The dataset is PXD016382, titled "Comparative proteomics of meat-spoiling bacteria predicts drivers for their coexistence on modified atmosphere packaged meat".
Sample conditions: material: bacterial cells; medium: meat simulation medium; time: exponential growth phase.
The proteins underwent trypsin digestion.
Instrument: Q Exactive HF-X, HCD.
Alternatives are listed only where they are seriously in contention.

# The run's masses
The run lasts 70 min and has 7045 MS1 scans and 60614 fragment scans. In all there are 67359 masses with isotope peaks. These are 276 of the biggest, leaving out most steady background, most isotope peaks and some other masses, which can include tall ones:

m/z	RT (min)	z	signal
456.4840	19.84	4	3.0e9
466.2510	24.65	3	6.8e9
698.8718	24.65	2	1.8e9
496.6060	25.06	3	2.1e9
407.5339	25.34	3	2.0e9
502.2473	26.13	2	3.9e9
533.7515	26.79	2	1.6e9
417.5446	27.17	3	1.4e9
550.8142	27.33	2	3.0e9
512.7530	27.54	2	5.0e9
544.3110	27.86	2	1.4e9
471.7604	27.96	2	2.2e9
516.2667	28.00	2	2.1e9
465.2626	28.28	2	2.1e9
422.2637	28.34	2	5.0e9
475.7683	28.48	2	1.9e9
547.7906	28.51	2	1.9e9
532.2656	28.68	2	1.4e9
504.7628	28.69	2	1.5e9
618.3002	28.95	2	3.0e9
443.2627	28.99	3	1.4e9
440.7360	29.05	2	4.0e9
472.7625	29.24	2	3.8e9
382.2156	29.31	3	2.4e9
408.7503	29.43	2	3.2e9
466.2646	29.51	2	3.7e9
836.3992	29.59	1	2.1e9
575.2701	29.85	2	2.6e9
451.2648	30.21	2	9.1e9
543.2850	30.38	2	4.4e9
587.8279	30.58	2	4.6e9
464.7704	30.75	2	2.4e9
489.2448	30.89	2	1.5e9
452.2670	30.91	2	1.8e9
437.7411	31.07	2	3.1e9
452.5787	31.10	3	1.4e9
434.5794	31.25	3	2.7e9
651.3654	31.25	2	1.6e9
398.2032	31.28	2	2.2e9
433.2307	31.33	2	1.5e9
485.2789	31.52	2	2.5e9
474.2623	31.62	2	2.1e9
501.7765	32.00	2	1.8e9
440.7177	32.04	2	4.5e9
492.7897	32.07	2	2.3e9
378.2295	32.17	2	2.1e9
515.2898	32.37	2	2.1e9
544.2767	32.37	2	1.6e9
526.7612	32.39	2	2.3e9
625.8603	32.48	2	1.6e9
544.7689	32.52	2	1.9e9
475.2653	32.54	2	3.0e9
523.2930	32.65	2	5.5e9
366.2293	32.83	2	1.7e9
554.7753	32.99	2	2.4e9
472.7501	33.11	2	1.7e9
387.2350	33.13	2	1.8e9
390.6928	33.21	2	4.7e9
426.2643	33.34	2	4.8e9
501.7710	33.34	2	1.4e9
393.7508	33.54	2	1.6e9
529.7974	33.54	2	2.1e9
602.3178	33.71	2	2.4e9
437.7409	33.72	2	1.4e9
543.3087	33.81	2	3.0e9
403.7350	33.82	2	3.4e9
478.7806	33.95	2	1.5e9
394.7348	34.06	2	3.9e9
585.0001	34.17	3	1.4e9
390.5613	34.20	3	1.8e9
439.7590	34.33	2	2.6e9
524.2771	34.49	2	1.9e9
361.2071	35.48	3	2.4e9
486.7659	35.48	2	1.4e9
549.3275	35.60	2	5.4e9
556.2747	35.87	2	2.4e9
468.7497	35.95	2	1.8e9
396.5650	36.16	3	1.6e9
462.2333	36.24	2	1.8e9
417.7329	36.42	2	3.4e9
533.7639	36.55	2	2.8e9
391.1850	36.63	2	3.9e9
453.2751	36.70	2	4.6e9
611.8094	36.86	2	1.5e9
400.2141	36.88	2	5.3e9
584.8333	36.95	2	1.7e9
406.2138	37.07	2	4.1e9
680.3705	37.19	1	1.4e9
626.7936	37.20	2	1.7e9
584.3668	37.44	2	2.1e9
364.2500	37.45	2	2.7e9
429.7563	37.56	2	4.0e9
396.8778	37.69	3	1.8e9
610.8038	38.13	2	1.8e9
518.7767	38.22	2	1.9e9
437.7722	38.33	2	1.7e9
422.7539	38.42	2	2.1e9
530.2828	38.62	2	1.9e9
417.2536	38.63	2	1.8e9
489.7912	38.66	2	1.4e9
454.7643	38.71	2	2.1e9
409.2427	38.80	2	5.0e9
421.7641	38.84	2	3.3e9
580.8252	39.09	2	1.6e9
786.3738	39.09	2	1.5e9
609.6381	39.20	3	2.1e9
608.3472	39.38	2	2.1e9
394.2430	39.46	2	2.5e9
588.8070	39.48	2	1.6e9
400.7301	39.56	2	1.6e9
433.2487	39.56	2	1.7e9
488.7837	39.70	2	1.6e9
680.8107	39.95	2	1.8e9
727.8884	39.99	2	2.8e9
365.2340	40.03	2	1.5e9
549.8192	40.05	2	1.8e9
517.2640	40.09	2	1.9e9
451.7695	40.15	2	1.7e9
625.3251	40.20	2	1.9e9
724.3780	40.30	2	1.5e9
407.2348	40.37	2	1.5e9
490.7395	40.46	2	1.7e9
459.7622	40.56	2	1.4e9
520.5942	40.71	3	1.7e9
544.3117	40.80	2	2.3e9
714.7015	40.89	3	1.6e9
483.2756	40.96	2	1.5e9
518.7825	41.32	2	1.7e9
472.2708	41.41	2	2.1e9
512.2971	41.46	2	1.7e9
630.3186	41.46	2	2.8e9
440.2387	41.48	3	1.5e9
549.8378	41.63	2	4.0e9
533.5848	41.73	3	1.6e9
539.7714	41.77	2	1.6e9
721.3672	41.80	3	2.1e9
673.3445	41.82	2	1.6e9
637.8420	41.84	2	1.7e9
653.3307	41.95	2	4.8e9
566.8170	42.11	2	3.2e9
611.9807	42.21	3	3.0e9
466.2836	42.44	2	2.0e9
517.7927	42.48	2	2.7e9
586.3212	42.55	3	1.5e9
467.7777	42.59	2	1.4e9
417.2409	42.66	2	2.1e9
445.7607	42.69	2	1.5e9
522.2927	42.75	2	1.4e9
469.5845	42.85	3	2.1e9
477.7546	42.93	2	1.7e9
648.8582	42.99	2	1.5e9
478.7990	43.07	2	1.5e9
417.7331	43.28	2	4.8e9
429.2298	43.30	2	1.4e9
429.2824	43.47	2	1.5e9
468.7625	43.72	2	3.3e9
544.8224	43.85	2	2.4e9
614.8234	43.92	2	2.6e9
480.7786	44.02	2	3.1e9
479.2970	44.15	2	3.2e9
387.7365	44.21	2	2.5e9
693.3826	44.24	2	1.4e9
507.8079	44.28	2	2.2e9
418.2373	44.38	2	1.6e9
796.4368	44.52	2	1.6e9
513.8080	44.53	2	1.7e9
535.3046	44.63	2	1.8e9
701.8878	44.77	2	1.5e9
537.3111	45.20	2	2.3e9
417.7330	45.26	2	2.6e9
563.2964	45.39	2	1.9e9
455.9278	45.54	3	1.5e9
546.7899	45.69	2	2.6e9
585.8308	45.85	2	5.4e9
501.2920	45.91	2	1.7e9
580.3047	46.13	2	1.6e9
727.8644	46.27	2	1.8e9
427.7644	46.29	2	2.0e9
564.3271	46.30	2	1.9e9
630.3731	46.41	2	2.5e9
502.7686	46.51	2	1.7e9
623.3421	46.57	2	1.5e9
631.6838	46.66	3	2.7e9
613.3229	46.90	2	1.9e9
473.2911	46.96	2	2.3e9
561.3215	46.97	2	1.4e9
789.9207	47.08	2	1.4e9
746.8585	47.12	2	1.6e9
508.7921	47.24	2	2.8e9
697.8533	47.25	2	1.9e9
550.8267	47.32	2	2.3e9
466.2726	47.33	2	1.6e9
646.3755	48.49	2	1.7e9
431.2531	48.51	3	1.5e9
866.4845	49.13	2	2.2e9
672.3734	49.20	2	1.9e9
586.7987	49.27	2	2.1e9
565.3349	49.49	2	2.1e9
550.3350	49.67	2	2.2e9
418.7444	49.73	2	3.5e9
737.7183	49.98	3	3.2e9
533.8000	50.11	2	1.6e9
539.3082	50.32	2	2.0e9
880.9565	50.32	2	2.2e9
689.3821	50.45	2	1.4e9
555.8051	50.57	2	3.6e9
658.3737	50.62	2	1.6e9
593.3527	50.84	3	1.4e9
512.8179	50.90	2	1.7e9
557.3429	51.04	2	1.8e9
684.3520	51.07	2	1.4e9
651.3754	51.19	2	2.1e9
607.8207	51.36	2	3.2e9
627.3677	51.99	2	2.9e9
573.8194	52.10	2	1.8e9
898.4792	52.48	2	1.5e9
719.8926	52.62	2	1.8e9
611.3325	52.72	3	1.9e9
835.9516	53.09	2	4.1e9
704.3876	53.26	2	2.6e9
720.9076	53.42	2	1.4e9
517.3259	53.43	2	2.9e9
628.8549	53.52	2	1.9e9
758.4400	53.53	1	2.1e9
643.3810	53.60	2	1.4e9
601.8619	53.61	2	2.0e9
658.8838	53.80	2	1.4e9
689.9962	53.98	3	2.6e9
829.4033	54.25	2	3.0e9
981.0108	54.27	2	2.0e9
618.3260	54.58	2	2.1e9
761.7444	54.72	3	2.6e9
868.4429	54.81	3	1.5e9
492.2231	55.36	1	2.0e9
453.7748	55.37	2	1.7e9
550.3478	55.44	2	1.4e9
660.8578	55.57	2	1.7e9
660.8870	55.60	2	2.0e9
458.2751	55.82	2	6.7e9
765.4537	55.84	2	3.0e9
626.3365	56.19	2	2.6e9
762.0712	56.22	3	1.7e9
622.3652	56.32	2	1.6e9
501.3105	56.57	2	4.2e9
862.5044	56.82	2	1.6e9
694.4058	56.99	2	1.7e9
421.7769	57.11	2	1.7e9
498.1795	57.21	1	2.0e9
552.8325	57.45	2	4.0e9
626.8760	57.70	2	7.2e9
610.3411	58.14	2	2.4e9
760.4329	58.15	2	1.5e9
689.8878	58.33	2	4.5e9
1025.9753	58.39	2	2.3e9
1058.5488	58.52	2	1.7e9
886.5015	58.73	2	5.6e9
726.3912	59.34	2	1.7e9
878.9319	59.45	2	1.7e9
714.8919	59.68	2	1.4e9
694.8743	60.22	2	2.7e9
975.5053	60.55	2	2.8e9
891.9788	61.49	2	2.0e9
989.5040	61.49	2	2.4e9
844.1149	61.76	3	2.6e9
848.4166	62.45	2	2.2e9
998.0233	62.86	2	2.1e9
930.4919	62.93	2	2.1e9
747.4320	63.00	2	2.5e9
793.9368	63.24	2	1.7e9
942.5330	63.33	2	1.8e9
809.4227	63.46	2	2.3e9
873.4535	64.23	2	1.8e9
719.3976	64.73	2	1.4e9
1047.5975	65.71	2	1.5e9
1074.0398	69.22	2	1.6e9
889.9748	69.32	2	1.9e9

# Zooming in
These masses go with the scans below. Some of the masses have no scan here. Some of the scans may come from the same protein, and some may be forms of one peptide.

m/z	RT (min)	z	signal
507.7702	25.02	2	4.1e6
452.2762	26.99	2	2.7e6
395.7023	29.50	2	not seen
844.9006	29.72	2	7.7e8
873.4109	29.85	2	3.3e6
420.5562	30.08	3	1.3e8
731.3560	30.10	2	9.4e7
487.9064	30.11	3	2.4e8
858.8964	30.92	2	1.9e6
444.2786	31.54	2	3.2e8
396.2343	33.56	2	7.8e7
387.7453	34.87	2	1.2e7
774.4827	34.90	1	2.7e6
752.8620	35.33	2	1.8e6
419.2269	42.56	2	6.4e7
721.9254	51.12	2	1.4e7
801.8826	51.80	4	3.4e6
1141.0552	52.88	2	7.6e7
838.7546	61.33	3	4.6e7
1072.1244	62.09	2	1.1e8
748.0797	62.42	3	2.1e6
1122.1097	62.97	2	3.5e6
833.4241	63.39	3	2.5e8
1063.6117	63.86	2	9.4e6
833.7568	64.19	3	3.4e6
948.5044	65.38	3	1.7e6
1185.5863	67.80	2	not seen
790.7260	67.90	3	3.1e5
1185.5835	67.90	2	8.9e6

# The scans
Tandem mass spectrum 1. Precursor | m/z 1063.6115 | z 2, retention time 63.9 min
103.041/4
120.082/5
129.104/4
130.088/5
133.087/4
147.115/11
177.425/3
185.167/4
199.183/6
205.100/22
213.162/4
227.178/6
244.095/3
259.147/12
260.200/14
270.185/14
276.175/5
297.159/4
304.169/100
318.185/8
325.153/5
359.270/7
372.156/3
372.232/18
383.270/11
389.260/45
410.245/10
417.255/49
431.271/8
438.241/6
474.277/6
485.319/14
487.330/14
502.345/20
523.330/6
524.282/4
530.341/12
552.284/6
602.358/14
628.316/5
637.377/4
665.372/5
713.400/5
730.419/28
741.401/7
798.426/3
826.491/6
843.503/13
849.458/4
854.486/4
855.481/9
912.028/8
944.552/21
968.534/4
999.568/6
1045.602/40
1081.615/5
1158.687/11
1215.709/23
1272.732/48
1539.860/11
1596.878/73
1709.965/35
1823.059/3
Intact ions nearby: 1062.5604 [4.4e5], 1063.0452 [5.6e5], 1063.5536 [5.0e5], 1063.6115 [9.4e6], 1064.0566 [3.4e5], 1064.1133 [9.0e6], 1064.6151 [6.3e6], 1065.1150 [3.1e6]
Sequence: FGVILGN[Ammonia-loss]GIGGLTTIQDQVIK
Probability correct: 75%
Fragment matches: 147.12 -> y1, 260.20 -> y2, 359.27 -> y3, 487.33 -> y4, 602.36 -> y5, 730.42 -> y6, 843.50 -> y7, 944.55 -> y8, 1045.60 -> y9, 1158.69 -> y10, 1215.71 -> y11, 1272.73 -> y12, 1539.86 -> y15, 1596.88 -> y16, 1709.97 -> y17, 855.48 -> y17²⁺, 1823.06 -> y18, 912.03 -> y18²⁺, 205.10 -> b2, 304.17 -> b3, 417.26 -> b4, 530.34 -> b5, 741.40 -> b8, 854.49 -> b9, 968.53 -> b11, 1081.62 -> b12, 129.10 -> y1-H2O, 130.09 -> y1-NH3, 276.18 -> a3, 389.26 -> a4, 502.35 -> a5, 826.49 -> a9, 185.17 -> internal-VI-CO, 199.18 -> internal-IL-CO, 213.16 -> internal-VI, 227.18 -> internal-IL, 244.10 -> internal-QD, 270.19 -> internal-GVI, 325.15 -> internal-LGN[Ammonia-loss]G, 372.16 -> internal-QDQ, 383.27 -> internal-GVIL, 120.08 -> imm(F)

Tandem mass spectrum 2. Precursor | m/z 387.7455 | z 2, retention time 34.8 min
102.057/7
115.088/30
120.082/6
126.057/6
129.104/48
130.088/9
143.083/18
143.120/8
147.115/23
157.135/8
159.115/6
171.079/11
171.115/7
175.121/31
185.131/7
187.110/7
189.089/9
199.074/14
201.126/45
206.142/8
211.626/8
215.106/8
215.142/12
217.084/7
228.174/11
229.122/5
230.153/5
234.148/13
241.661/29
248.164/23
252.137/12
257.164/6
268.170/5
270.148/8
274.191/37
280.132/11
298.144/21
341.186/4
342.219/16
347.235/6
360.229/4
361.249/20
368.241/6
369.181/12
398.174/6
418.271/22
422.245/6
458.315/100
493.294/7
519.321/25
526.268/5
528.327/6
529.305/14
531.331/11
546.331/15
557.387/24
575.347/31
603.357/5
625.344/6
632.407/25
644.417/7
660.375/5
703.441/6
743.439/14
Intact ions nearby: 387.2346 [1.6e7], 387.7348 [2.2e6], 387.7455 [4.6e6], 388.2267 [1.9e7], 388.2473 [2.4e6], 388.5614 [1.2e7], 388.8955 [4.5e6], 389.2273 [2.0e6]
Sequence: AALTALSK
Probability correct: 99%
Fragment matches: 147.12 -> y1, 234.15 -> y2, 347.24 -> y3, 418.27 -> y4, 519.32 -> y5, 632.41 -> y6, 703.44 -> y7, 143.08 -> b2, 129.10 -> y1-H2O, 130.09 -> y1-NH3, 201.13 -> y4-NH3²⁺, 115.09 -> a2, 228.17 -> a3

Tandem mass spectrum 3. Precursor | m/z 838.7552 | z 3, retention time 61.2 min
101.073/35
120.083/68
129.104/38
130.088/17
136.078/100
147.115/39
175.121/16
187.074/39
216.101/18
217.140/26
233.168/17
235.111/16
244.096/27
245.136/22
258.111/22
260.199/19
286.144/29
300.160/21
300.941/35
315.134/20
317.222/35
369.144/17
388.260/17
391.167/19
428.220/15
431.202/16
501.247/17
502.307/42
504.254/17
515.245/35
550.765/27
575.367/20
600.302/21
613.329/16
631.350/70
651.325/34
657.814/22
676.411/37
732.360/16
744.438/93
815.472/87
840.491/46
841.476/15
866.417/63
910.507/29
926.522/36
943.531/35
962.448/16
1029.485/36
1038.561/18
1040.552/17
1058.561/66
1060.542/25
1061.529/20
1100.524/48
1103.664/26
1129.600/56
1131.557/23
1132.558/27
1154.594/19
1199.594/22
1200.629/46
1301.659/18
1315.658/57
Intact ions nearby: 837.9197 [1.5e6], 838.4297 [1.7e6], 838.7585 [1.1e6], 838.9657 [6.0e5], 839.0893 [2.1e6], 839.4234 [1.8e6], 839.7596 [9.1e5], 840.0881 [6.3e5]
Sequence: KM[Oxidation]DLFSQYAVDAADQALENAGLK
Probability correct: 99%
Fragment matches: 147.12 -> y1, 260.20 -> y2, 317.22 -> y3, 388.26 -> y4, 502.31 -> y5, 631.35 -> y6, 744.44 -> y7, 815.47 -> y8, 943.53 -> y9, 1058.56 -> y10, 1129.60 -> y11, 1200.63 -> y12, 1315.66 -> y13, 391.17 -> b3, 504.25 -> b4, 651.33 -> b5, 866.42 -> b7, 1029.49 -> b8, 515.25 -> b8²⁺, 1100.52 -> b9, 550.77 -> b9²⁺, 1199.59 -> b10, 600.30 -> b10²⁺, 657.81 -> b11²⁺, 129.10 -> y1-H2O, 130.09 -> y1-NH3, 1040.55 -> y10-H2O, 187.07 -> internal-DA, 216.10 -> internal-SQ, 235.11 -> internal-FS, 244.10 -> internal-DQ, 286.14 -> internal-AVD, 315.13 -> internal-ADQ, 428.22 -> internal-DQAL, 101.07 -> imm(Q), 120.08 -> imm(F), 136.08 -> imm(Y)
Apparently also in the isolation window: EAGELLATEGIQFDQAYTSVLTR (3+), giving 175.12 -> y1, 258.11 -> b3, 613.33 -> b6, 676.41 -> y6, 910.51 -> y8

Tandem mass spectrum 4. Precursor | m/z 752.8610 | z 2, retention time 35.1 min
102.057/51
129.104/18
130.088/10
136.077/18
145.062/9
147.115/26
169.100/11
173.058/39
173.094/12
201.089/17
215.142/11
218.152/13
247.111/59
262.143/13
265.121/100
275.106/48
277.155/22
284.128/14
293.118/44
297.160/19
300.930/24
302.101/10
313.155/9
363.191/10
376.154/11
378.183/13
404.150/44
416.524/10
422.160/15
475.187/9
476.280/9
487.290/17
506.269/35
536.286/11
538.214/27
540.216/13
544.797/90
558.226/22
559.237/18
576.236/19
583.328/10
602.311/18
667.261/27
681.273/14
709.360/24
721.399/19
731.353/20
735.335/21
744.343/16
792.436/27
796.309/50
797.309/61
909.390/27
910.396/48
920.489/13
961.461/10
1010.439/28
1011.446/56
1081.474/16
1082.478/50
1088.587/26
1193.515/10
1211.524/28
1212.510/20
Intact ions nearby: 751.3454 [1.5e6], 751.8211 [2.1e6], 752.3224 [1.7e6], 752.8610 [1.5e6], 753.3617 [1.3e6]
Sequence: [Carbamyl]-EEDPAQASKPFDK
Probability correct: 90%
Fragment matches: 147.12 -> y1, 262.14 -> y2, 506.27 -> y4, 721.40 -> y6, 792.44 -> y7, 920.49 -> y8, 1088.59 -> y10, 544.80 -> y10²⁺, 602.31 -> y11²⁺, 173.06 -> b1, 302.10 -> b2, 129.10 -> y1-H2O, 130.09 -> y1-NH3, 536.29 -> y10-NH3²⁺, 145.06 -> a1, 744.34 -> parent-NH3²⁺, 284.13 -> internal-DPA, 297.16 -> internal-PAQ, 583.33 -> internal-PAQASK, 102.06 -> imm(E)

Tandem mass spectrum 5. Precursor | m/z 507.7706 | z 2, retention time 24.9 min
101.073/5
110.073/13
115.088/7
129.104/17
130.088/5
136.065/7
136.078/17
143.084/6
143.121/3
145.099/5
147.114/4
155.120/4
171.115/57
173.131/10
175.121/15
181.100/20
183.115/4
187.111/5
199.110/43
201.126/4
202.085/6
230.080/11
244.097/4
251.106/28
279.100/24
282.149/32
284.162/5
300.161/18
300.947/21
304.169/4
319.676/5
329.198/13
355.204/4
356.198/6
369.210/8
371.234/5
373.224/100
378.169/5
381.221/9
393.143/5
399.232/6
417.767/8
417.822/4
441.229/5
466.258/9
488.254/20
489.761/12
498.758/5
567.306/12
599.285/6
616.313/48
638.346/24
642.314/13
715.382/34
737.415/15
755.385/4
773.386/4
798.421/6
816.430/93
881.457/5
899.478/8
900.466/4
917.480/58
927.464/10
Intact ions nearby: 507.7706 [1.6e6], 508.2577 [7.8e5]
Sequence: PTTVQDPTR
Probability correct: 99%
Fragment matches: 175.12 -> y1, 373.22 -> y3, 488.25 -> y4, 616.31 -> y5, 715.38 -> y6, 816.43 -> y7, 917.48 -> y8, 199.11 -> b2, 300.16 -> b3, 399.23 -> b4, 642.31 -> b6, 356.20 -> y3-NH3, 599.29 -> y5-NH3, 798.42 -> y7-H2O, 899.48 -> y8-H2O, 181.10 -> b2-H2O, 282.15 -> b3-H2O, 381.22 -> b4-H2O, 171.12 -> a2, 371.23 -> a4, 173.13 -> internal-TV-CO, 183.12 -> internal-TV-H2O, 201.13 -> internal-TV, 244.10 -> internal-QD, 101.07 -> imm(Q)

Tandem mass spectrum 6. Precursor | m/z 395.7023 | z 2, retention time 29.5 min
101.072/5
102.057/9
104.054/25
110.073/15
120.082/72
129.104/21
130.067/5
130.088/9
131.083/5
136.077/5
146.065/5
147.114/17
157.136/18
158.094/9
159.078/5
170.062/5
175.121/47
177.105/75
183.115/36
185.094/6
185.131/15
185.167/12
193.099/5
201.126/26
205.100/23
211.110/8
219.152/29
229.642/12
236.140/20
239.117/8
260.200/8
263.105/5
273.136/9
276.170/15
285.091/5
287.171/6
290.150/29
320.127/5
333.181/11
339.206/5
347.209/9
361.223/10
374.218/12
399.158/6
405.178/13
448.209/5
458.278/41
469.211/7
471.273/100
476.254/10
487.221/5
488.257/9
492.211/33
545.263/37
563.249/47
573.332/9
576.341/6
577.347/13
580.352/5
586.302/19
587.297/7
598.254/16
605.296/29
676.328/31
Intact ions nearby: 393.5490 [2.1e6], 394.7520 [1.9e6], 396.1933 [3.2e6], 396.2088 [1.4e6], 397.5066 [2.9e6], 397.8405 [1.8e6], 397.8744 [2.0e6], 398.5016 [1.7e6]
Sequence: GFDPAQR
Probability correct: 90%
Fragment matches: 175.12 -> y1, 374.22 -> y3, 471.27 -> y4, 236.14 -> y4²⁺, 586.30 -> y5, 205.10 -> b2, 320.13 -> b3, 158.09 -> y1-NH3, 177.11 -> a2, 101.07 -> imm(Q), 120.08 -> imm(F)

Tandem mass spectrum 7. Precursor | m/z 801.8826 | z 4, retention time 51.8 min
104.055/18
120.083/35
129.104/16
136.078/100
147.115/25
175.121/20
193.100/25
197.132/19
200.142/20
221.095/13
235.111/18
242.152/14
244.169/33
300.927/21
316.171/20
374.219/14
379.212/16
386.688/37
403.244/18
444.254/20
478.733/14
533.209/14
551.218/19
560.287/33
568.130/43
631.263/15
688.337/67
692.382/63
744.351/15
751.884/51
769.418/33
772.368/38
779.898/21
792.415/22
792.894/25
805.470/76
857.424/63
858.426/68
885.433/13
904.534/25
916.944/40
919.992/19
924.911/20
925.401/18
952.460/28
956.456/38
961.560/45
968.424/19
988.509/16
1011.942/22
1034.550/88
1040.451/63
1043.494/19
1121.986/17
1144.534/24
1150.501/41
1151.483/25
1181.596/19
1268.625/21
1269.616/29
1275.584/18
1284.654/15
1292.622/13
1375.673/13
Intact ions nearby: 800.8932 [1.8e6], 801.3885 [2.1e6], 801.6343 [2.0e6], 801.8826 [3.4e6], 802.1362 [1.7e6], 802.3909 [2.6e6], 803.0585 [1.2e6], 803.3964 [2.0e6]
Sequence: GAHILAELVGYGSSSDAYHMTSPSPDGEGAAR with an M+1 precursor
Probability correct: 98%
Fragment matches: 175.12 -> y1, 374.22 -> y4, 560.29 -> y6, 772.37 -> y8, 386.69 -> y8²⁺, 956.46 -> y10, 478.73 -> y10²⁺, 1043.49 -> y11, 1144.53 -> y12, 1275.58 -> y13, 924.91 -> y18²⁺, 968.42 -> y19²⁺, 1011.94 -> y20²⁺, 1040.45 -> y21²⁺, 1121.99 -> y22²⁺, 1150.50 -> y23²⁺, 379.21 -> b4, 692.38 -> b7, 805.47 -> b8, 904.53 -> b9, 961.56 -> b10, 193.10 -> internal-GY-CO, 221.10 -> internal-GY, 235.11 -> internal-AY, 104.06 -> imm(M), 136.08 -> imm(Y)

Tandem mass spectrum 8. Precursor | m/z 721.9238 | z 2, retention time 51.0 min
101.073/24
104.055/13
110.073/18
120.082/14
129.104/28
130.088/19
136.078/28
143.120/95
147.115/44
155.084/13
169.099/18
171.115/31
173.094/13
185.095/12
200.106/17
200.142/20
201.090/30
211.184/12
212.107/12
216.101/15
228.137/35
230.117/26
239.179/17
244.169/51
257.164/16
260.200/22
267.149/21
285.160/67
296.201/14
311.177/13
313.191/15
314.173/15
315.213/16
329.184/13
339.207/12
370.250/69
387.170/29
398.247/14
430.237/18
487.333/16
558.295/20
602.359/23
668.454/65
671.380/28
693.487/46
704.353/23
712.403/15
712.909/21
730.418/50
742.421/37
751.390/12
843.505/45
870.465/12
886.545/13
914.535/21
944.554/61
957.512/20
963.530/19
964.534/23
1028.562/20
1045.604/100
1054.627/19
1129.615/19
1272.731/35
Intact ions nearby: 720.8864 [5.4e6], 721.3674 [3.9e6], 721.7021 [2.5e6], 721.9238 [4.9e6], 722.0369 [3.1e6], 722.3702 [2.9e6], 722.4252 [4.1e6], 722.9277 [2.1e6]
Sequence: GIGGLTTIQDQVIK
Probability correct: 99%
Fragment matches: 147.12 -> y1, 260.20 -> y2, 487.33 -> y4, 602.36 -> y5, 730.42 -> y6, 843.51 -> y7, 944.55 -> y8, 1045.60 -> y9, 1272.73 -> y12, 171.12 -> b2, 228.14 -> b3, 285.16 -> b4, 398.25 -> b5, 129.10 -> y1-H2O, 130.09 -> y1-NH3, 712.40 -> y6-H2O, 267.15 -> b4-H2O, 143.12 -> a2, 200.14 -> a3, 257.16 -> a4, 370.25 -> a5, 329.18 -> internal-GGLT, 101.07 -> imm(Q)

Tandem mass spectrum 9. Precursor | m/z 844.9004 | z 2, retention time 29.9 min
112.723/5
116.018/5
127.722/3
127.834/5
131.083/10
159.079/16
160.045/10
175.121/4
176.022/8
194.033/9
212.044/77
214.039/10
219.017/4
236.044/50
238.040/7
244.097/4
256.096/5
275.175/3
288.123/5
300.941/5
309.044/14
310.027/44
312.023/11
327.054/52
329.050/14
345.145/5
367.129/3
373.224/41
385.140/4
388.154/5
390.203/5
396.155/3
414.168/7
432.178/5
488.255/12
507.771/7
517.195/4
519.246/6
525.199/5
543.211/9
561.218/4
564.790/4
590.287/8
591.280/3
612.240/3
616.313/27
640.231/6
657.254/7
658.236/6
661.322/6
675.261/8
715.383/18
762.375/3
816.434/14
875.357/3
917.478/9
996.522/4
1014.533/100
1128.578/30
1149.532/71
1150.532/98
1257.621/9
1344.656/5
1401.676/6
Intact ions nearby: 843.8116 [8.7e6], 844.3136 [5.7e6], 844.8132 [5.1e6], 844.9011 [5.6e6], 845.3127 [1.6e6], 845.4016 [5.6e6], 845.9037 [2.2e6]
Against scan 5, the neutral mass is about 674.26 Da heavier. The peaks in common include scan 5's y1, y3, y4, y5, y6, y7 and y8.
Sequence: SAEGSENPTTVQDPTR
Probability correct: 99%
Fragment matches: 175.12 -> y1, 373.22 -> y3, 488.26 -> y4, 616.31 -> y5, 715.38 -> y6, 816.43 -> y7, 917.48 -> y8, 1014.53 -> y9, 507.77 -> y9²⁺, 1128.58 -> y10, 564.79 -> y10²⁺, 1257.62 -> y11, 1344.66 -> y12, 1401.68 -> y13, 159.08 -> b2, 288.12 -> b3, 345.15 -> b4, 432.18 -> b5, 561.22 -> b6, 675.26 -> b7, 996.52 -> y9-H2O, 414.17 -> b5-H2O, 543.21 -> b6-H2O, 657.25 -> b7-H2O, 658.24 -> b7-NH3, 131.08 -> a2

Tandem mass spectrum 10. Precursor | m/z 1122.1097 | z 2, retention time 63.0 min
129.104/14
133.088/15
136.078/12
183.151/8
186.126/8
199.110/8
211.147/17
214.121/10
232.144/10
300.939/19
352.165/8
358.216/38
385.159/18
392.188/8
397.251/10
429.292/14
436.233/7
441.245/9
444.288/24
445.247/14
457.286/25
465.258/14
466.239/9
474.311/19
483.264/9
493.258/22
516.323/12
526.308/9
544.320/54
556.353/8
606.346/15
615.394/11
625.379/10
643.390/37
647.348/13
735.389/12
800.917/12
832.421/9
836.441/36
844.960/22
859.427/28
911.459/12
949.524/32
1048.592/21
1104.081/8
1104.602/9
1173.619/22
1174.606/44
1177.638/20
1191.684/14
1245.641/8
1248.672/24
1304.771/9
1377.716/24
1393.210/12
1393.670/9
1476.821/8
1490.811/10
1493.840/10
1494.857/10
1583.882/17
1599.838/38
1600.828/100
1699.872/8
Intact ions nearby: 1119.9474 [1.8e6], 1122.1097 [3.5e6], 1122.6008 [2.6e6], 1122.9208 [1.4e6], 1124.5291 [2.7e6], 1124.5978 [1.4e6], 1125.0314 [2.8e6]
Sequence: VSPLFVPESIPNMVSGN[Deamidated]VSLR
Probability correct: 55%
Other possibilities: VSPLFVPESIPN[Deamidated]MVSGNVSLR (confidence 20%)
The doubt is over which residue is modified.
Fragment matches, taking the likeliest candidate: 474.31 -> y4, 1174.61 -> y11, 1600.83 -> y15, 800.92 -> y15²⁺, 397.25 -> b4, 544.32 -> b5, 643.39 -> b6, 358.22 -> y3-NH3, 457.29 -> y4-NH3, 526.31 -> b5-H2O, 625.38 -> b6-H2O, 516.32 -> a5, 615.39 -> a6

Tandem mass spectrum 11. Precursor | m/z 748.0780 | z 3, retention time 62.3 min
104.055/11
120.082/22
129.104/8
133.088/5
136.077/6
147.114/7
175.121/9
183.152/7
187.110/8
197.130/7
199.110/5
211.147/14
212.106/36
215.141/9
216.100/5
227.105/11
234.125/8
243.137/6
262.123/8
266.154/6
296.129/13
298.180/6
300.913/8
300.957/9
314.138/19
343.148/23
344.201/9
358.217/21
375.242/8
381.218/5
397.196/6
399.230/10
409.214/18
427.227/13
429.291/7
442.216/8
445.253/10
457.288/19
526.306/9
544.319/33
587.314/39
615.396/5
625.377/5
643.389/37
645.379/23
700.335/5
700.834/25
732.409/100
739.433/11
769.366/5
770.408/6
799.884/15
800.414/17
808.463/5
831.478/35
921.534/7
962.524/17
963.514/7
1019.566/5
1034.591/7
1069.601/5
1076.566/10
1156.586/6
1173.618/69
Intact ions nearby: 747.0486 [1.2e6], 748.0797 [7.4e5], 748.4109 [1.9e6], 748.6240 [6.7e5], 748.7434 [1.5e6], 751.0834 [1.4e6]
Sequence: VSPLFVPESIPNMVSGNVSLR
Probability correct: 99%
Fragment matches: 175.12 -> y1, 375.24 -> y3, 645.38 -> y6, 732.41 -> y7, 831.48 -> y8, 962.52 -> y9, 1076.57 -> y10, 1173.62 -> y11, 587.31 -> y11²⁺, 800.41 -> y15²⁺, 187.11 -> b2, 544.32 -> b5, 643.39 -> b6, 1069.60 -> b10, 1156.59 -> y11-NH3, 266.15 -> b3-H2O, 526.31 -> b5-H2O, 625.38 -> b6-H2O, 615.40 -> a6, 183.15 -> internal-PL-CO, 197.13 -> internal-VP, 199.11 -> internal-PE-CO, 211.15 -> internal-PL, 212.11 -> internal-PN, 227.11 -> internal-PE, 296.13 -> internal-PES-H2O, 298.18 -> internal-SPL, 314.14 -> internal-PES, 343.15 -> internal-PNM, 344.20 -> internal-FVP, 358.22 -> internal-PLF, 427.23 -> internal-PESI, 442.22 -> internal-PNMV, 445.25 -> internal-SPLF, 457.29 -> internal-PLFV, 104.06 -> imm(M), 120.08 -> imm(F)

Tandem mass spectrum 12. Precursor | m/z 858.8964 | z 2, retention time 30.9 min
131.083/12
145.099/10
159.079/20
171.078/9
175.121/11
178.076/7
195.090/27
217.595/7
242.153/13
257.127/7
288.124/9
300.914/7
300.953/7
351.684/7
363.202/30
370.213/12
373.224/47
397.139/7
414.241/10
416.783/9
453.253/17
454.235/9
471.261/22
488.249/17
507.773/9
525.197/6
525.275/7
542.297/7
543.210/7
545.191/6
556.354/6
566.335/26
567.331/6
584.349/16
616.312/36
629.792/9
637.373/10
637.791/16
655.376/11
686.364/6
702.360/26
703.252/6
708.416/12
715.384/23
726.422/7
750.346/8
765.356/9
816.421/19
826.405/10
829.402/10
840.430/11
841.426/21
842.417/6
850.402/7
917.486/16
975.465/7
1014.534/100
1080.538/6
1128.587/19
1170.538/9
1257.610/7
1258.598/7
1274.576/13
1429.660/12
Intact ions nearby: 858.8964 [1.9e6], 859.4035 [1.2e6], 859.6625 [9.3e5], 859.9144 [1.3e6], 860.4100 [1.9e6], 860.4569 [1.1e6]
Compared with scan 9, the neutral mass is about 27.99 Da heavier. Recurring here: scan 9's y5, y6, y7, y8, y9, y9²⁺, y10 and y11. Moved by the same mass: scan 9's b7 to 703.25, y13 to 1429.66.
Sequence: SAEGS[Formyl]ENPTTVQDPTR
Probability correct: 85%
Fragment matches: 175.12 -> y1, 373.22 -> y3, 488.25 -> y4, 616.31 -> y5, 715.38 -> y6, 816.42 -> y7, 917.49 -> y8, 1014.53 -> y9, 507.77 -> y9²⁺, 1128.59 -> y10, 1257.61 -> y11, 1429.66 -> y13, 159.08 -> b2, 288.12 -> b3, 703.25 -> b7, 131.08 -> a2

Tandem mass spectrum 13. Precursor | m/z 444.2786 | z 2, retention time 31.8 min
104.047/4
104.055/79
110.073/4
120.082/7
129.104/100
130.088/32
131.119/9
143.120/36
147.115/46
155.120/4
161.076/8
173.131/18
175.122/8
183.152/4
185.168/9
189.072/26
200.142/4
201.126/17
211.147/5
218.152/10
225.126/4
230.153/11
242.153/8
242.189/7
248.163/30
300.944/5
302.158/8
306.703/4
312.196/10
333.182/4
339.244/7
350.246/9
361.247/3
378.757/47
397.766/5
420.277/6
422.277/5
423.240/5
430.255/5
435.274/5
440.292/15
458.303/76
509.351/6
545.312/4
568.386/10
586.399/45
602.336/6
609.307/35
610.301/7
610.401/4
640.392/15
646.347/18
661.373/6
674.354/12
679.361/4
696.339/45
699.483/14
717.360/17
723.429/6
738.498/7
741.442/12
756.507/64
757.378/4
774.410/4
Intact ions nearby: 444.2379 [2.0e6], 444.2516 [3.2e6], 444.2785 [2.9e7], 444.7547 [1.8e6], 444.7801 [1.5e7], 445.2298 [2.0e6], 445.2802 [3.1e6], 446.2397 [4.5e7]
Sequence: MGIKPITK
Probability correct: 99%
Fragment matches: 147.12 -> y1, 248.16 -> y2, 361.25 -> y3, 458.30 -> y4, 586.40 -> y5, 699.48 -> y6, 350.25 -> y6²⁺, 756.51 -> y7, 378.76 -> y7²⁺, 189.07 -> b2, 302.16 -> b3, 430.26 -> b4, 640.39 -> b6, 741.44 -> b7, 129.10 -> y1-H2O, 130.09 -> y1-NH3, 230.15 -> y2-H2O, 440.29 -> y4-H2O, 568.39 -> y5-H2O, 738.50 -> y7-H2O, 723.43 -> b7-H2O, 161.08 -> a2, 435.27 -> parent-H2O²⁺, 183.15 -> internal-PI-CO, 211.15 -> internal-PI, 242.19 -> internal-IK, 312.20 -> internal-PIT, 339.24 -> internal-IKP, 104.06 -> imm(M)

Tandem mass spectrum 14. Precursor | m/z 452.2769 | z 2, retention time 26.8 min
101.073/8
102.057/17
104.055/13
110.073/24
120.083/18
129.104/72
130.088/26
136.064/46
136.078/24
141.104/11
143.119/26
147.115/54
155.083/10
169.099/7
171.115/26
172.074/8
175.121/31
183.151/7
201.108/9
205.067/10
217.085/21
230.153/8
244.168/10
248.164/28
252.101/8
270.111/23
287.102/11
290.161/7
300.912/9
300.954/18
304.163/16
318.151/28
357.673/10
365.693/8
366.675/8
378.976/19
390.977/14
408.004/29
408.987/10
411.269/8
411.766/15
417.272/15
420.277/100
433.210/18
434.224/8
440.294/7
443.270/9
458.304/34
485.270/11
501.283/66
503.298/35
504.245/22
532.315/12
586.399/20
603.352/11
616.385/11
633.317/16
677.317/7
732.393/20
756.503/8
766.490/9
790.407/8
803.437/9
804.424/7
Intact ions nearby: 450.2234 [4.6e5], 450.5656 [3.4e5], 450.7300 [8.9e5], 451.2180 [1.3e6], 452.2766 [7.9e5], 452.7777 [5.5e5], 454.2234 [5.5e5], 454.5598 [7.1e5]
Relative to scan 13, this peptide measures about 16.00 Da heavier. The peaks in common include that scan's y1, y2, y4, y5 and y7. Moved by the same mass: scan 13's b2 to 205.07, b3 to 318.15.
Sequence: M[Oxidation]GIKPITK
Probability correct: 99%
Fragment matches: 147.12 -> y1, 248.16 -> y2, 458.30 -> y4, 586.40 -> y5, 756.50 -> y7, 205.07 -> b2, 318.15 -> b3, 129.10 -> y1-H2O, 130.09 -> y1-NH3, 230.15 -> y2-H2O, 440.29 -> y4-H2O, 290.16 -> a3, 420.28 -> parent-CH4SO²⁺, 443.27 -> parent-H2O²⁺, 104.06 -> imm(M)

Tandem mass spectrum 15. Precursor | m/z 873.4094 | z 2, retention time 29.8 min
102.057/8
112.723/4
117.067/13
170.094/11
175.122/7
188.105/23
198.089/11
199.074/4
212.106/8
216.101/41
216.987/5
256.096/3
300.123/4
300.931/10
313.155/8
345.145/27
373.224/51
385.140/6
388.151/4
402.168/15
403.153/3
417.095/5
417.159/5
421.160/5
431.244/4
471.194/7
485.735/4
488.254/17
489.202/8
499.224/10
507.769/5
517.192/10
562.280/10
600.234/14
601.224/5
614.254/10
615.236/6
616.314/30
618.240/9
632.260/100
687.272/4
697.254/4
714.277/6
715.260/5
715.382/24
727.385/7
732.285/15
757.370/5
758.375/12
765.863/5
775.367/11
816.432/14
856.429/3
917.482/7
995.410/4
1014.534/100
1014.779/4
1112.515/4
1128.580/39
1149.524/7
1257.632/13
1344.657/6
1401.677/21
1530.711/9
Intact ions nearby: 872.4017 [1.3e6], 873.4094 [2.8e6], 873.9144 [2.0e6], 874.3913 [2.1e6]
Relative to scan 9, this peptide measures about 57.02 Da heavier. Recurring here: scan 9's y7, y8, y9, y9²⁺, y10, y11, y12 and y13. Shifted by that mass: that scan's b2 to 216.10, b3 to 345.15, b4 to 402.17, b5 to 489.20, b6 to 618.24.
Sequence: [Carbamidomethyl]-SAEGSENPTTVQDPTR
Probability correct: 60%
Fragment matches: 175.12 -> y1, 373.22 -> y3, 488.25 -> y4, 616.31 -> y5, 715.38 -> y6, 816.43 -> y7, 917.48 -> y8, 1014.53 -> y9, 507.77 -> y9²⁺, 1128.58 -> y10, 1257.63 -> y11, 1344.66 -> y12, 1401.68 -> y13, 1530.71 -> y14, 765.86 -> y14²⁺, 216.10 -> b2, 345.15 -> b3, 402.17 -> b4, 489.20 -> b5, 618.24 -> b6, 732.29 -> b7, 198.09 -> b2-H2O, 471.19 -> b5-H2O, 600.23 -> b6-H2O, 714.28 -> b7-H2O, 715.26 -> b7-NH3, 117.07 -> a1, 188.11 -> a2, 212.11 -> internal-NP, 313.16 -> internal-NPT, 388.15 -> internal-GSEN, 403.15 -> internal-EGSE, 102.06 -> imm(E)

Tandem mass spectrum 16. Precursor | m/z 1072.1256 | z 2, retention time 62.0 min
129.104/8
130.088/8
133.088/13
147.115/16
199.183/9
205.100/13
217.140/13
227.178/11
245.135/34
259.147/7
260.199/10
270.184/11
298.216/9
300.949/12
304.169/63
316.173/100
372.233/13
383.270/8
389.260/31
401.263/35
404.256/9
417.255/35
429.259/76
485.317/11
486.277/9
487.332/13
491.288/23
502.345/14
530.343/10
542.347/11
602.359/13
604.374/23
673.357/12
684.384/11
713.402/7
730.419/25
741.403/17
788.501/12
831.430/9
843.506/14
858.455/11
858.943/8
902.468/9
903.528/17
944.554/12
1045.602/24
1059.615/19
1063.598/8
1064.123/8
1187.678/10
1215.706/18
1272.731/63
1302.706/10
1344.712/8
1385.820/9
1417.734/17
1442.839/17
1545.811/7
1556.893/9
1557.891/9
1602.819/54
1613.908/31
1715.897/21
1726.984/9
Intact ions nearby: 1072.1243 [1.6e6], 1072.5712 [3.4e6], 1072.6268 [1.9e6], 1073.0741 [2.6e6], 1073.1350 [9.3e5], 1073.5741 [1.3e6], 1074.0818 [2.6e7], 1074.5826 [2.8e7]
Relative to scan 8, this peptide measures about 700.40 Da heavier. Recurring here: that scan's y2, y4, y5, y6, y7, y8, y9 and y12.
Sequence: FGVILGNGIGGLTTIQDQVIK
Probability correct: 99%
Fragment matches: 147.12 -> y1, 260.20 -> y2, 487.33 -> y4, 602.36 -> y5, 730.42 -> y6, 843.51 -> y7, 944.55 -> y8, 1045.60 -> y9, 1215.71 -> y11, 1272.73 -> y12, 1385.82 -> y13, 1442.84 -> y14, 1556.89 -> y15, 1613.91 -> y16, 1726.98 -> y17, 205.10 -> b2, 304.17 -> b3, 417.26 -> b4, 530.34 -> b5, 129.10 -> y1-H2O, 130.09 -> y1-NH3, 684.38 -> b7-NH3, 741.40 -> b8-NH3, 389.26 -> a4, 502.35 -> a5, 270.18 -> internal-GVI, 383.27 -> internal-GVIL, 1557.89 -> y15+i
Apparently also in the isolation window: IMAIIGQDDQGVDALLSSAVK (2+), giving 245.14 -> b2, 316.17 -> b3, 404.26 -> y4, 429.26 -> b4, 491.29 -> y5, 542.35 -> b5, 604.37 -> y6, 788.50 -> y8, 903.53 -> y9, 1059.62 -> y11, 1187.68 -> y12, 1302.71 -> y13, 1417.73 -> y14, 1602.82 -> y16, 1715.90 -> y17

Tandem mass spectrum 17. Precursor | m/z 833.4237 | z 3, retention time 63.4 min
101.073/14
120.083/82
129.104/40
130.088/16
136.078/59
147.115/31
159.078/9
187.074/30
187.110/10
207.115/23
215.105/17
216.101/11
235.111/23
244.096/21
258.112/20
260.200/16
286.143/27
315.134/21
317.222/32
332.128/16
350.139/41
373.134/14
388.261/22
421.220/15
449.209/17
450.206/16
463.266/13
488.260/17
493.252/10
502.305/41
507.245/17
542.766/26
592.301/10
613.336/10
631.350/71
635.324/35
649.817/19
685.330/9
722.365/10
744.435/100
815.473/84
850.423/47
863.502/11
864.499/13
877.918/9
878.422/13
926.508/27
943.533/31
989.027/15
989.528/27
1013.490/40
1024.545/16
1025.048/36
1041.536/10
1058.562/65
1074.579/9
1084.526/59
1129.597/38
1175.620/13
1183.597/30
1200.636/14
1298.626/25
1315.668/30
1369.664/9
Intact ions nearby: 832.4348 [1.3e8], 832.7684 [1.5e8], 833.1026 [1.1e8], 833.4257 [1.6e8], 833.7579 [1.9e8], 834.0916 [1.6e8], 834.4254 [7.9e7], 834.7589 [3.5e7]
Relative to scan 3, this peptide measures about 15.99 Da lighter. The peaks in common include scan 3's y6, y7, y8, y9, y10, y11, y12 and y13. Shifted by that mass, divided by the ion's charge: that scan's b4 to 488.26, b5 to 635.32, b7 to 850.42, b8 to 1013.49, b8²⁺ to 507.25.
Sequence: KMDLFSQYAVDAADQALENAGLK
Probability correct: 99%
Fragment matches: 147.12 -> y1, 260.20 -> y2, 317.22 -> y3, 388.26 -> y4, 502.31 -> y5, 631.35 -> y6, 744.44 -> y7, 815.47 -> y8, 943.53 -> y9, 1058.56 -> y10, 1129.60 -> y11, 1200.64 -> y12, 1315.67 -> y13, 488.26 -> b4, 635.32 -> b5, 722.37 -> b6, 850.42 -> b7, 1013.49 -> b8, 507.25 -> b8²⁺, 1084.53 -> b9, 542.77 -> b9²⁺, 1183.60 -> b10, 592.30 -> b10²⁺, 1298.63 -> b11, 649.82 -> b11²⁺, 1369.66 -> b12, 685.33 -> b12²⁺, 877.92 -> b16²⁺, 129.10 -> y1-H2O, 130.09 -> y1-NH3, 613.34 -> y6-H2O, 926.51 -> y9-NH3, 463.27 -> y9-H2O²⁺, 1041.54 -> y10-NH3, 159.08 -> internal-DA-CO, 187.07 -> internal-DA, 187.11 -> internal-VD-CO, 207.12 -> internal-FS-CO, 215.11 -> internal-VD, 216.10 -> internal-SQ, 235.11 -> internal-FS, 244.10 -> internal-DQ, 258.11 -> internal-DAA, 286.14 -> internal-AVD, 315.13 -> internal-ADQ, 449.21 -> internal-YAVD, 450.21 -> internal-SQYA, 101.07 -> imm(Q), 120.08 -> imm(F), 136.08 -> imm(Y), 878.42 -> b16²⁺+i

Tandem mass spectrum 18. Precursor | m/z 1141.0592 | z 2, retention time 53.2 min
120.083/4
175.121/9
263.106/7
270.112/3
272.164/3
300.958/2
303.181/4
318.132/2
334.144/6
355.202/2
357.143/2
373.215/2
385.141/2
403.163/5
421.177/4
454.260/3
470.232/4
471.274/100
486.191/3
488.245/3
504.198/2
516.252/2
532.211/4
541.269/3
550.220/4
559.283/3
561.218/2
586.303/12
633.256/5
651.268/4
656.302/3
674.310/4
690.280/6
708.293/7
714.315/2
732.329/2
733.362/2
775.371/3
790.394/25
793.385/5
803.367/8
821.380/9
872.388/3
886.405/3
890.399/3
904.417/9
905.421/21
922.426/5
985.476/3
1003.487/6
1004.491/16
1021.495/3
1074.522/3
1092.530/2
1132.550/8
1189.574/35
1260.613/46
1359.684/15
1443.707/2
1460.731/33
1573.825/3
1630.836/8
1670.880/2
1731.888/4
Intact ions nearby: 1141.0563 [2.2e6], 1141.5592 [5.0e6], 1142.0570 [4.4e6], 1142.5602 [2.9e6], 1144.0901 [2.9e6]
Compared with scan 6, this peptide measures about 1490.71 Da heavier. Recurring here: that scan's y1, y4 and y5.
Sequence: FDASETGITVAGQVDGFDPAQR
Probability correct: 99%
Fragment matches: 175.12 -> y1, 303.18 -> y2, 471.27 -> y4, 586.30 -> y5, 790.39 -> y7, 905.42 -> y8, 1004.49 -> y9, 1132.55 -> y10, 1189.57 -> y11, 1260.61 -> y12, 1359.68 -> y13, 1460.73 -> y14, 1573.83 -> y15, 1630.84 -> y16, 1731.89 -> y17, 263.11 -> b2, 334.14 -> b3, 421.18 -> b4, 550.22 -> b5, 651.27 -> b6, 708.29 -> b7, 821.38 -> b8, 922.43 -> b9, 1021.50 -> b10, 1092.53 -> b11, 1443.71 -> y14-NH3, 403.16 -> b4-H2O, 532.21 -> b5-H2O, 633.26 -> b6-H2O, 690.28 -> b7-H2O, 803.37 -> b8-H2O, 904.42 -> b9-H2O, 1003.49 -> b10-H2O, 1074.52 -> b11-H2O, 793.39 -> a8, 272.16 -> internal-TGI, 318.13 -> internal-SET, 373.22 -> internal-TGIT, 120.08 -> imm(F)

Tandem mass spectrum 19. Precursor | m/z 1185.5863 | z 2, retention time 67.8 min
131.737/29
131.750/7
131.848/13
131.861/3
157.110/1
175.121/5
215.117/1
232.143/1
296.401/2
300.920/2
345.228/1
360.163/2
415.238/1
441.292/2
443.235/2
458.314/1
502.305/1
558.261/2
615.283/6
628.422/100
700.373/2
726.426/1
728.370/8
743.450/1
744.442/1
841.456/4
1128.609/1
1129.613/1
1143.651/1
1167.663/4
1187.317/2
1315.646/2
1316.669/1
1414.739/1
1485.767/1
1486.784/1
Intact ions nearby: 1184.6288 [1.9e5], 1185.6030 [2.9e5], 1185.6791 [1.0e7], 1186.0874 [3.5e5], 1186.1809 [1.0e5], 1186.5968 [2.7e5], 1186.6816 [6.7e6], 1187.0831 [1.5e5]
Against scan 17, this peptide measures about 128.09 Da lighter. Shared peaks include scan 17's y5, y7, y11 and y13. Shifted by that mass: that scan's b4 to 360.16 (b3 here).
Sequence: MDLFSQYAVDAADQALENAGLK
Probability correct: 60%
Fragment matches: 502.31 -> y5, 744.44 -> y7, 1129.61 -> y11, 1315.65 -> y13, 1414.74 -> y14, 1485.77 -> y15, 360.16 -> b3, 726.43 -> y7-H2O

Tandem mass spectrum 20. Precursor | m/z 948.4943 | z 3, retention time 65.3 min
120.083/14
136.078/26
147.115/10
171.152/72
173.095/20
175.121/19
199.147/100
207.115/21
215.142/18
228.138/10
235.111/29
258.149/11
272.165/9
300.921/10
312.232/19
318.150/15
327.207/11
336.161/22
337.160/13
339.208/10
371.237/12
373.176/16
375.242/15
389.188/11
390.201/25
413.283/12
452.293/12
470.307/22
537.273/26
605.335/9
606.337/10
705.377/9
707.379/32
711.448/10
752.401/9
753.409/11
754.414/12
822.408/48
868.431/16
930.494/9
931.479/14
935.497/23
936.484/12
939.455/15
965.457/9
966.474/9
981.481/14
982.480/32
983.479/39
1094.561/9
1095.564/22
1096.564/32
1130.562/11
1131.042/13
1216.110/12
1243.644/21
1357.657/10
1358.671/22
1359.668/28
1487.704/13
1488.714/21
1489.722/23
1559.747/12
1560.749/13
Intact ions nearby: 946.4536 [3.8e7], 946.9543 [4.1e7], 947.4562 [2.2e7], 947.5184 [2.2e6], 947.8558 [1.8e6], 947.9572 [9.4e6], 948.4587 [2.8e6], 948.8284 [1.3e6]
Sequence: VVITGLGAVTPLGNDTETFLNGIFNEK + an aluminium ion in place of three protons (+23.958 Da) (site open)
Probability correct: 40%
Fragment matches: 147.12 -> y1, 390.20 -> y3, 537.27 -> y4, 707.38 -> y6, 1131.04 -> y21²⁺, 1216.11 -> y23²⁺, 199.15 -> b2, 312.23 -> b3, 413.28 -> b4, 470.31 -> b5, 711.45 -> b8, 258.15 -> y2-H2O, 373.18 -> y3-NH3, 452.29 -> b5-H2O, 171.15 -> a2, 228.14 -> internal-GLG, 272.17 -> internal-ITG, 120.08 -> imm(F)

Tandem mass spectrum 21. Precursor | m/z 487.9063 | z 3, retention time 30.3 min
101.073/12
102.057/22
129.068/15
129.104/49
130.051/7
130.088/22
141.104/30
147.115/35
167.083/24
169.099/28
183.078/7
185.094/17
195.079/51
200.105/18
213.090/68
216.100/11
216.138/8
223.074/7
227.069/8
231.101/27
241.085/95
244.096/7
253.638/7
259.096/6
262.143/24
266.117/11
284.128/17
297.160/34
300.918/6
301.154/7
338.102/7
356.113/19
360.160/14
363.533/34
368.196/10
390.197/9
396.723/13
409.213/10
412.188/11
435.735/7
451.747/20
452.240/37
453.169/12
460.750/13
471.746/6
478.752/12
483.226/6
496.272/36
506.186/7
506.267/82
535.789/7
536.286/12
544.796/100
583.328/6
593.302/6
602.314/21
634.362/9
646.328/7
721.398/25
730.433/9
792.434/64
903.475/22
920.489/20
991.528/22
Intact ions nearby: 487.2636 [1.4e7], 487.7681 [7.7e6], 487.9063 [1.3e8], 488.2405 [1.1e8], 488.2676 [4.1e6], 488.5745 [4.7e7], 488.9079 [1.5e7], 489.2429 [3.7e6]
Compared with scan 4, the neutral mass is about 43.01 Da lighter. Shared peaks include scan 4's y1, y2, y4, y6, y7, y8, y10²⁺ and y11²⁺. Shifted by that mass: that scan's b2 to 259.10.
Sequence: EEDPAQASKPFDK
Probability correct: 99%
Fragment matches: 147.12 -> y1, 262.14 -> y2, 409.21 -> y3, 506.27 -> y4, 253.64 -> y4²⁺, 634.36 -> y5, 721.40 -> y6, 792.43 -> y7, 396.72 -> y7²⁺, 920.49 -> y8, 460.75 -> y8²⁺, 991.53 -> y9, 496.27 -> y9²⁺, 544.80 -> y10²⁺, 363.53 -> y10³⁺, 602.31 -> y11²⁺, 259.10 -> b2, 129.10 -> y1-H2O, 130.09 -> y1-NH3, 903.48 -> y8-NH3, 451.75 -> y8-H2O²⁺, 452.24 -> y8-NH3²⁺, 535.79 -> y10-H2O²⁺, 536.29 -> y10-NH3²⁺, 593.30 -> y11-H2O²⁺, 241.09 -> b2-H2O, 356.11 -> b3-H2O, 453.17 -> b4-H2O, 102.06 -> a1, 231.10 -> a2, 141.10 -> internal-PA-CO, 169.10 -> internal-PA, 185.09 -> internal-DP-CO, 200.11 -> internal-AQ, 213.09 -> internal-DP, 216.14 -> internal-SK, 284.13 -> internal-DPA, 297.16 -> internal-PAQ, 360.16 -> internal-PFD, 368.20 -> internal-PAQA, 412.19 -> internal-DPAQ, 583.33 -> internal-PAQASK, 101.07 -> imm(Q)

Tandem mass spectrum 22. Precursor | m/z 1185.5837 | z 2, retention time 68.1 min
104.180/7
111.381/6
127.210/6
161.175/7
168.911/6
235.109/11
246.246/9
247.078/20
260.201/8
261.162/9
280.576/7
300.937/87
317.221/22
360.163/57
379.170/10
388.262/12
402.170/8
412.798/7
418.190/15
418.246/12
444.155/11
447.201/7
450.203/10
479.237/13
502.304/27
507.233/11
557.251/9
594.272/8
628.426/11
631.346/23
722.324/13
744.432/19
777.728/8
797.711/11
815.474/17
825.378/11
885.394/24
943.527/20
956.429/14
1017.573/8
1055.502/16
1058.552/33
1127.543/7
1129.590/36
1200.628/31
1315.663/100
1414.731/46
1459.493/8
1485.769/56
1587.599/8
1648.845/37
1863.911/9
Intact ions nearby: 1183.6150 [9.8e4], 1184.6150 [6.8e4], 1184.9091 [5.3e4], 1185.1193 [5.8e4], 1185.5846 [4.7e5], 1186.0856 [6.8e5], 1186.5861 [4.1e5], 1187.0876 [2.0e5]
Against scan 17, this peptide measures about 128.10 Da lighter. Shared peaks include that scan's y6, y7, y8, y9, y10, y11, y12 and y13. Moved by the same mass: scan 17's b4 to 360.16 (b3 here), b5 to 507.23 (b4 here), b6 to 594.27 (b5 here), b7 to 722.32 (b6 here), b8 to 885.39 (b7 here).
Sequence: MDLFSQYAVDAADQALENAGLK
Probability correct: 99%
Fragment matches: 260.20 -> y2, 317.22 -> y3, 388.26 -> y4, 502.30 -> y5, 631.35 -> y6, 744.43 -> y7, 815.47 -> y8, 943.53 -> y9, 1058.55 -> y10, 1129.59 -> y11, 1200.63 -> y12, 1315.66 -> y13, 1414.73 -> y14, 1485.77 -> y15, 1648.85 -> y16, 1863.91 -> y18, 247.08 -> b2, 360.16 -> b3, 507.23 -> b4, 594.27 -> b5, 722.32 -> b6, 885.39 -> b7, 956.43 -> b8, 1055.50 -> b9, 479.24 -> a4, 235.11 -> internal-FS, 261.16 -> internal-LF, 450.20 -> internal-SQYA

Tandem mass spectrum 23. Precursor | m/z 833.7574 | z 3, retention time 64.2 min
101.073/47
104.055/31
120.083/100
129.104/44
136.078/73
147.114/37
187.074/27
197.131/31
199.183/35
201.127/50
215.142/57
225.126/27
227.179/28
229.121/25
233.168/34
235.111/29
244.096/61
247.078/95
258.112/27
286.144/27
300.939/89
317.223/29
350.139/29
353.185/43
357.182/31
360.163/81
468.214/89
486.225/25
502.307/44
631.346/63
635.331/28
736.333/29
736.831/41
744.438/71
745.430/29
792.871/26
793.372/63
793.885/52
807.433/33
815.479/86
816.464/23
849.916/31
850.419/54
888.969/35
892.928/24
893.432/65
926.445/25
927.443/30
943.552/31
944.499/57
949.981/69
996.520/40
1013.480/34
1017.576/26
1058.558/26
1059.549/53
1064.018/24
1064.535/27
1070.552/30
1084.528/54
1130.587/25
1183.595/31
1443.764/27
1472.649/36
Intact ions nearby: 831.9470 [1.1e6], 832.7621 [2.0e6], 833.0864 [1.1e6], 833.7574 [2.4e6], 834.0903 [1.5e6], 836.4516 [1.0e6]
Sequence: KMDLFSQYAVDAADQALENAGLK with an M+1 precursor
Probability correct: 65%
Other possibilities: KMDLFSQYAVDAADQ[Deamidated]ALENAGLK (confidence 20%)
The extra dalton could be deamidation or an isotope peak.
Fragment matches, taking the likeliest candidate: 147.11 -> y1, 317.22 -> y3, 502.31 -> y5, 631.35 -> y6, 744.44 -> y7, 815.48 -> y8, 1058.56 -> y10, 888.97 -> y17²⁺, 635.33 -> b5, 850.42 -> b7, 1013.48 -> b8, 1084.53 -> b9, 1183.60 -> b10, 129.10 -> y1-H2O, 258.11 -> internal-DAA, 286.14 -> internal-AVD, 357.18 -> internal-LEN, 360.16 -> internal-MDL, 101.07 -> imm(Q), 104.06 -> imm(M), 120.08 -> imm(F), 136.08 -> imm(Y)

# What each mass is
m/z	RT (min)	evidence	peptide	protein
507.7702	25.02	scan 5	PTTVQDPTR	fabF
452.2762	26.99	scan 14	M[Oxidation]GIKPITK	fabF
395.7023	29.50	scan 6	GFDPAQR	fabF
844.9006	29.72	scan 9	SAEGSENPTTVQDPTR	fabF
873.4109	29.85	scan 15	[Carbamidomethyl]-SAEGSENPTTVQDPTR (uncertain)	fabF, if the peptide is right
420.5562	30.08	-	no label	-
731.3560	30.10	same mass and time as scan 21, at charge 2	EEDPAQASKPFDK	fabF
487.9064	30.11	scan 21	EEDPAQASKPFDK	fabF
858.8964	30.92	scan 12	SAEGS[Formyl]ENPTTVQDPTR	fabF
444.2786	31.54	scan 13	MGIKPITK	fabF
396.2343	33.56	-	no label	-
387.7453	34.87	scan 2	AALTALSK	fabF
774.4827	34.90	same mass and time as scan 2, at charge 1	AALTALSK	fabF
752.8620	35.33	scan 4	[Carbamyl]-EEDPAQASKPFDK	fabF
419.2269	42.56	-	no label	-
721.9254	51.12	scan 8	GIGGLTTIQDQVIK	fabF
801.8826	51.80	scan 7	GAHILAELVGYGSSSDAYHMTSPSPDGEGAAR with an M+1 precursor	fabF
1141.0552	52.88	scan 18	FDASETGITVAGQVDGFDPAQR	fabF
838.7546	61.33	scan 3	KM[Oxidation]DLFSQYAVDAADQALENAGLK	fabF
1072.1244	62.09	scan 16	FGVILGNGIGGLTTIQDQVIK	fabF
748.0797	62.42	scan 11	VSPLFVPESIPNMVSGNVSLR	fabF
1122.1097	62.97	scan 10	VSPLFVPESIPNMVSGN[Deamidated]VSLR (uncertain)	fabF, if the peptide is right
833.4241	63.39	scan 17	KMDLFSQYAVDAADQALENAGLK	fabF
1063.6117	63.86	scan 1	FGVILGN[Ammonia-loss]GIGGLTTIQDQVIK (uncertain)	fabF, if the peptide is right
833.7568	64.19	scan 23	KMDLFSQYAVDAADQALENAGLK with an M+1 precursor (uncertain)	fabF
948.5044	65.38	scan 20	VVITGLGAVTPLGNDTETFLNGIFNEK + an aluminium ion in place of three protons (+23.958 Da) (site open) (only a guess)	fabF, if the peptide is right
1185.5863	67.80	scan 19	MDLFSQYAVDAADQALENAGLK (uncertain)	fabF, if the peptide is right
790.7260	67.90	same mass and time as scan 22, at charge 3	MDLFSQYAVDAADQALENAGLK	fabF
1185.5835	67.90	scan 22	MDLFSQYAVDAADQALENAGLK	fabF

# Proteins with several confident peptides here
- Scans 2, 3, 4, 5, 6, 7, 8, 9, 11, 12, 13, 14, 16, 17, 18, 21, 22 and 23: 13 peptides of 3-oxoacyl-[acyl-carrier-protein] synthase 2 (fabF, A0A9Q3SY25). These scans cover residues 31-60, 68-127, 136-156, 210-230 and 256-287 of its 420 residues. Scans 1, 10, 15, 19 and 20 may belong here too.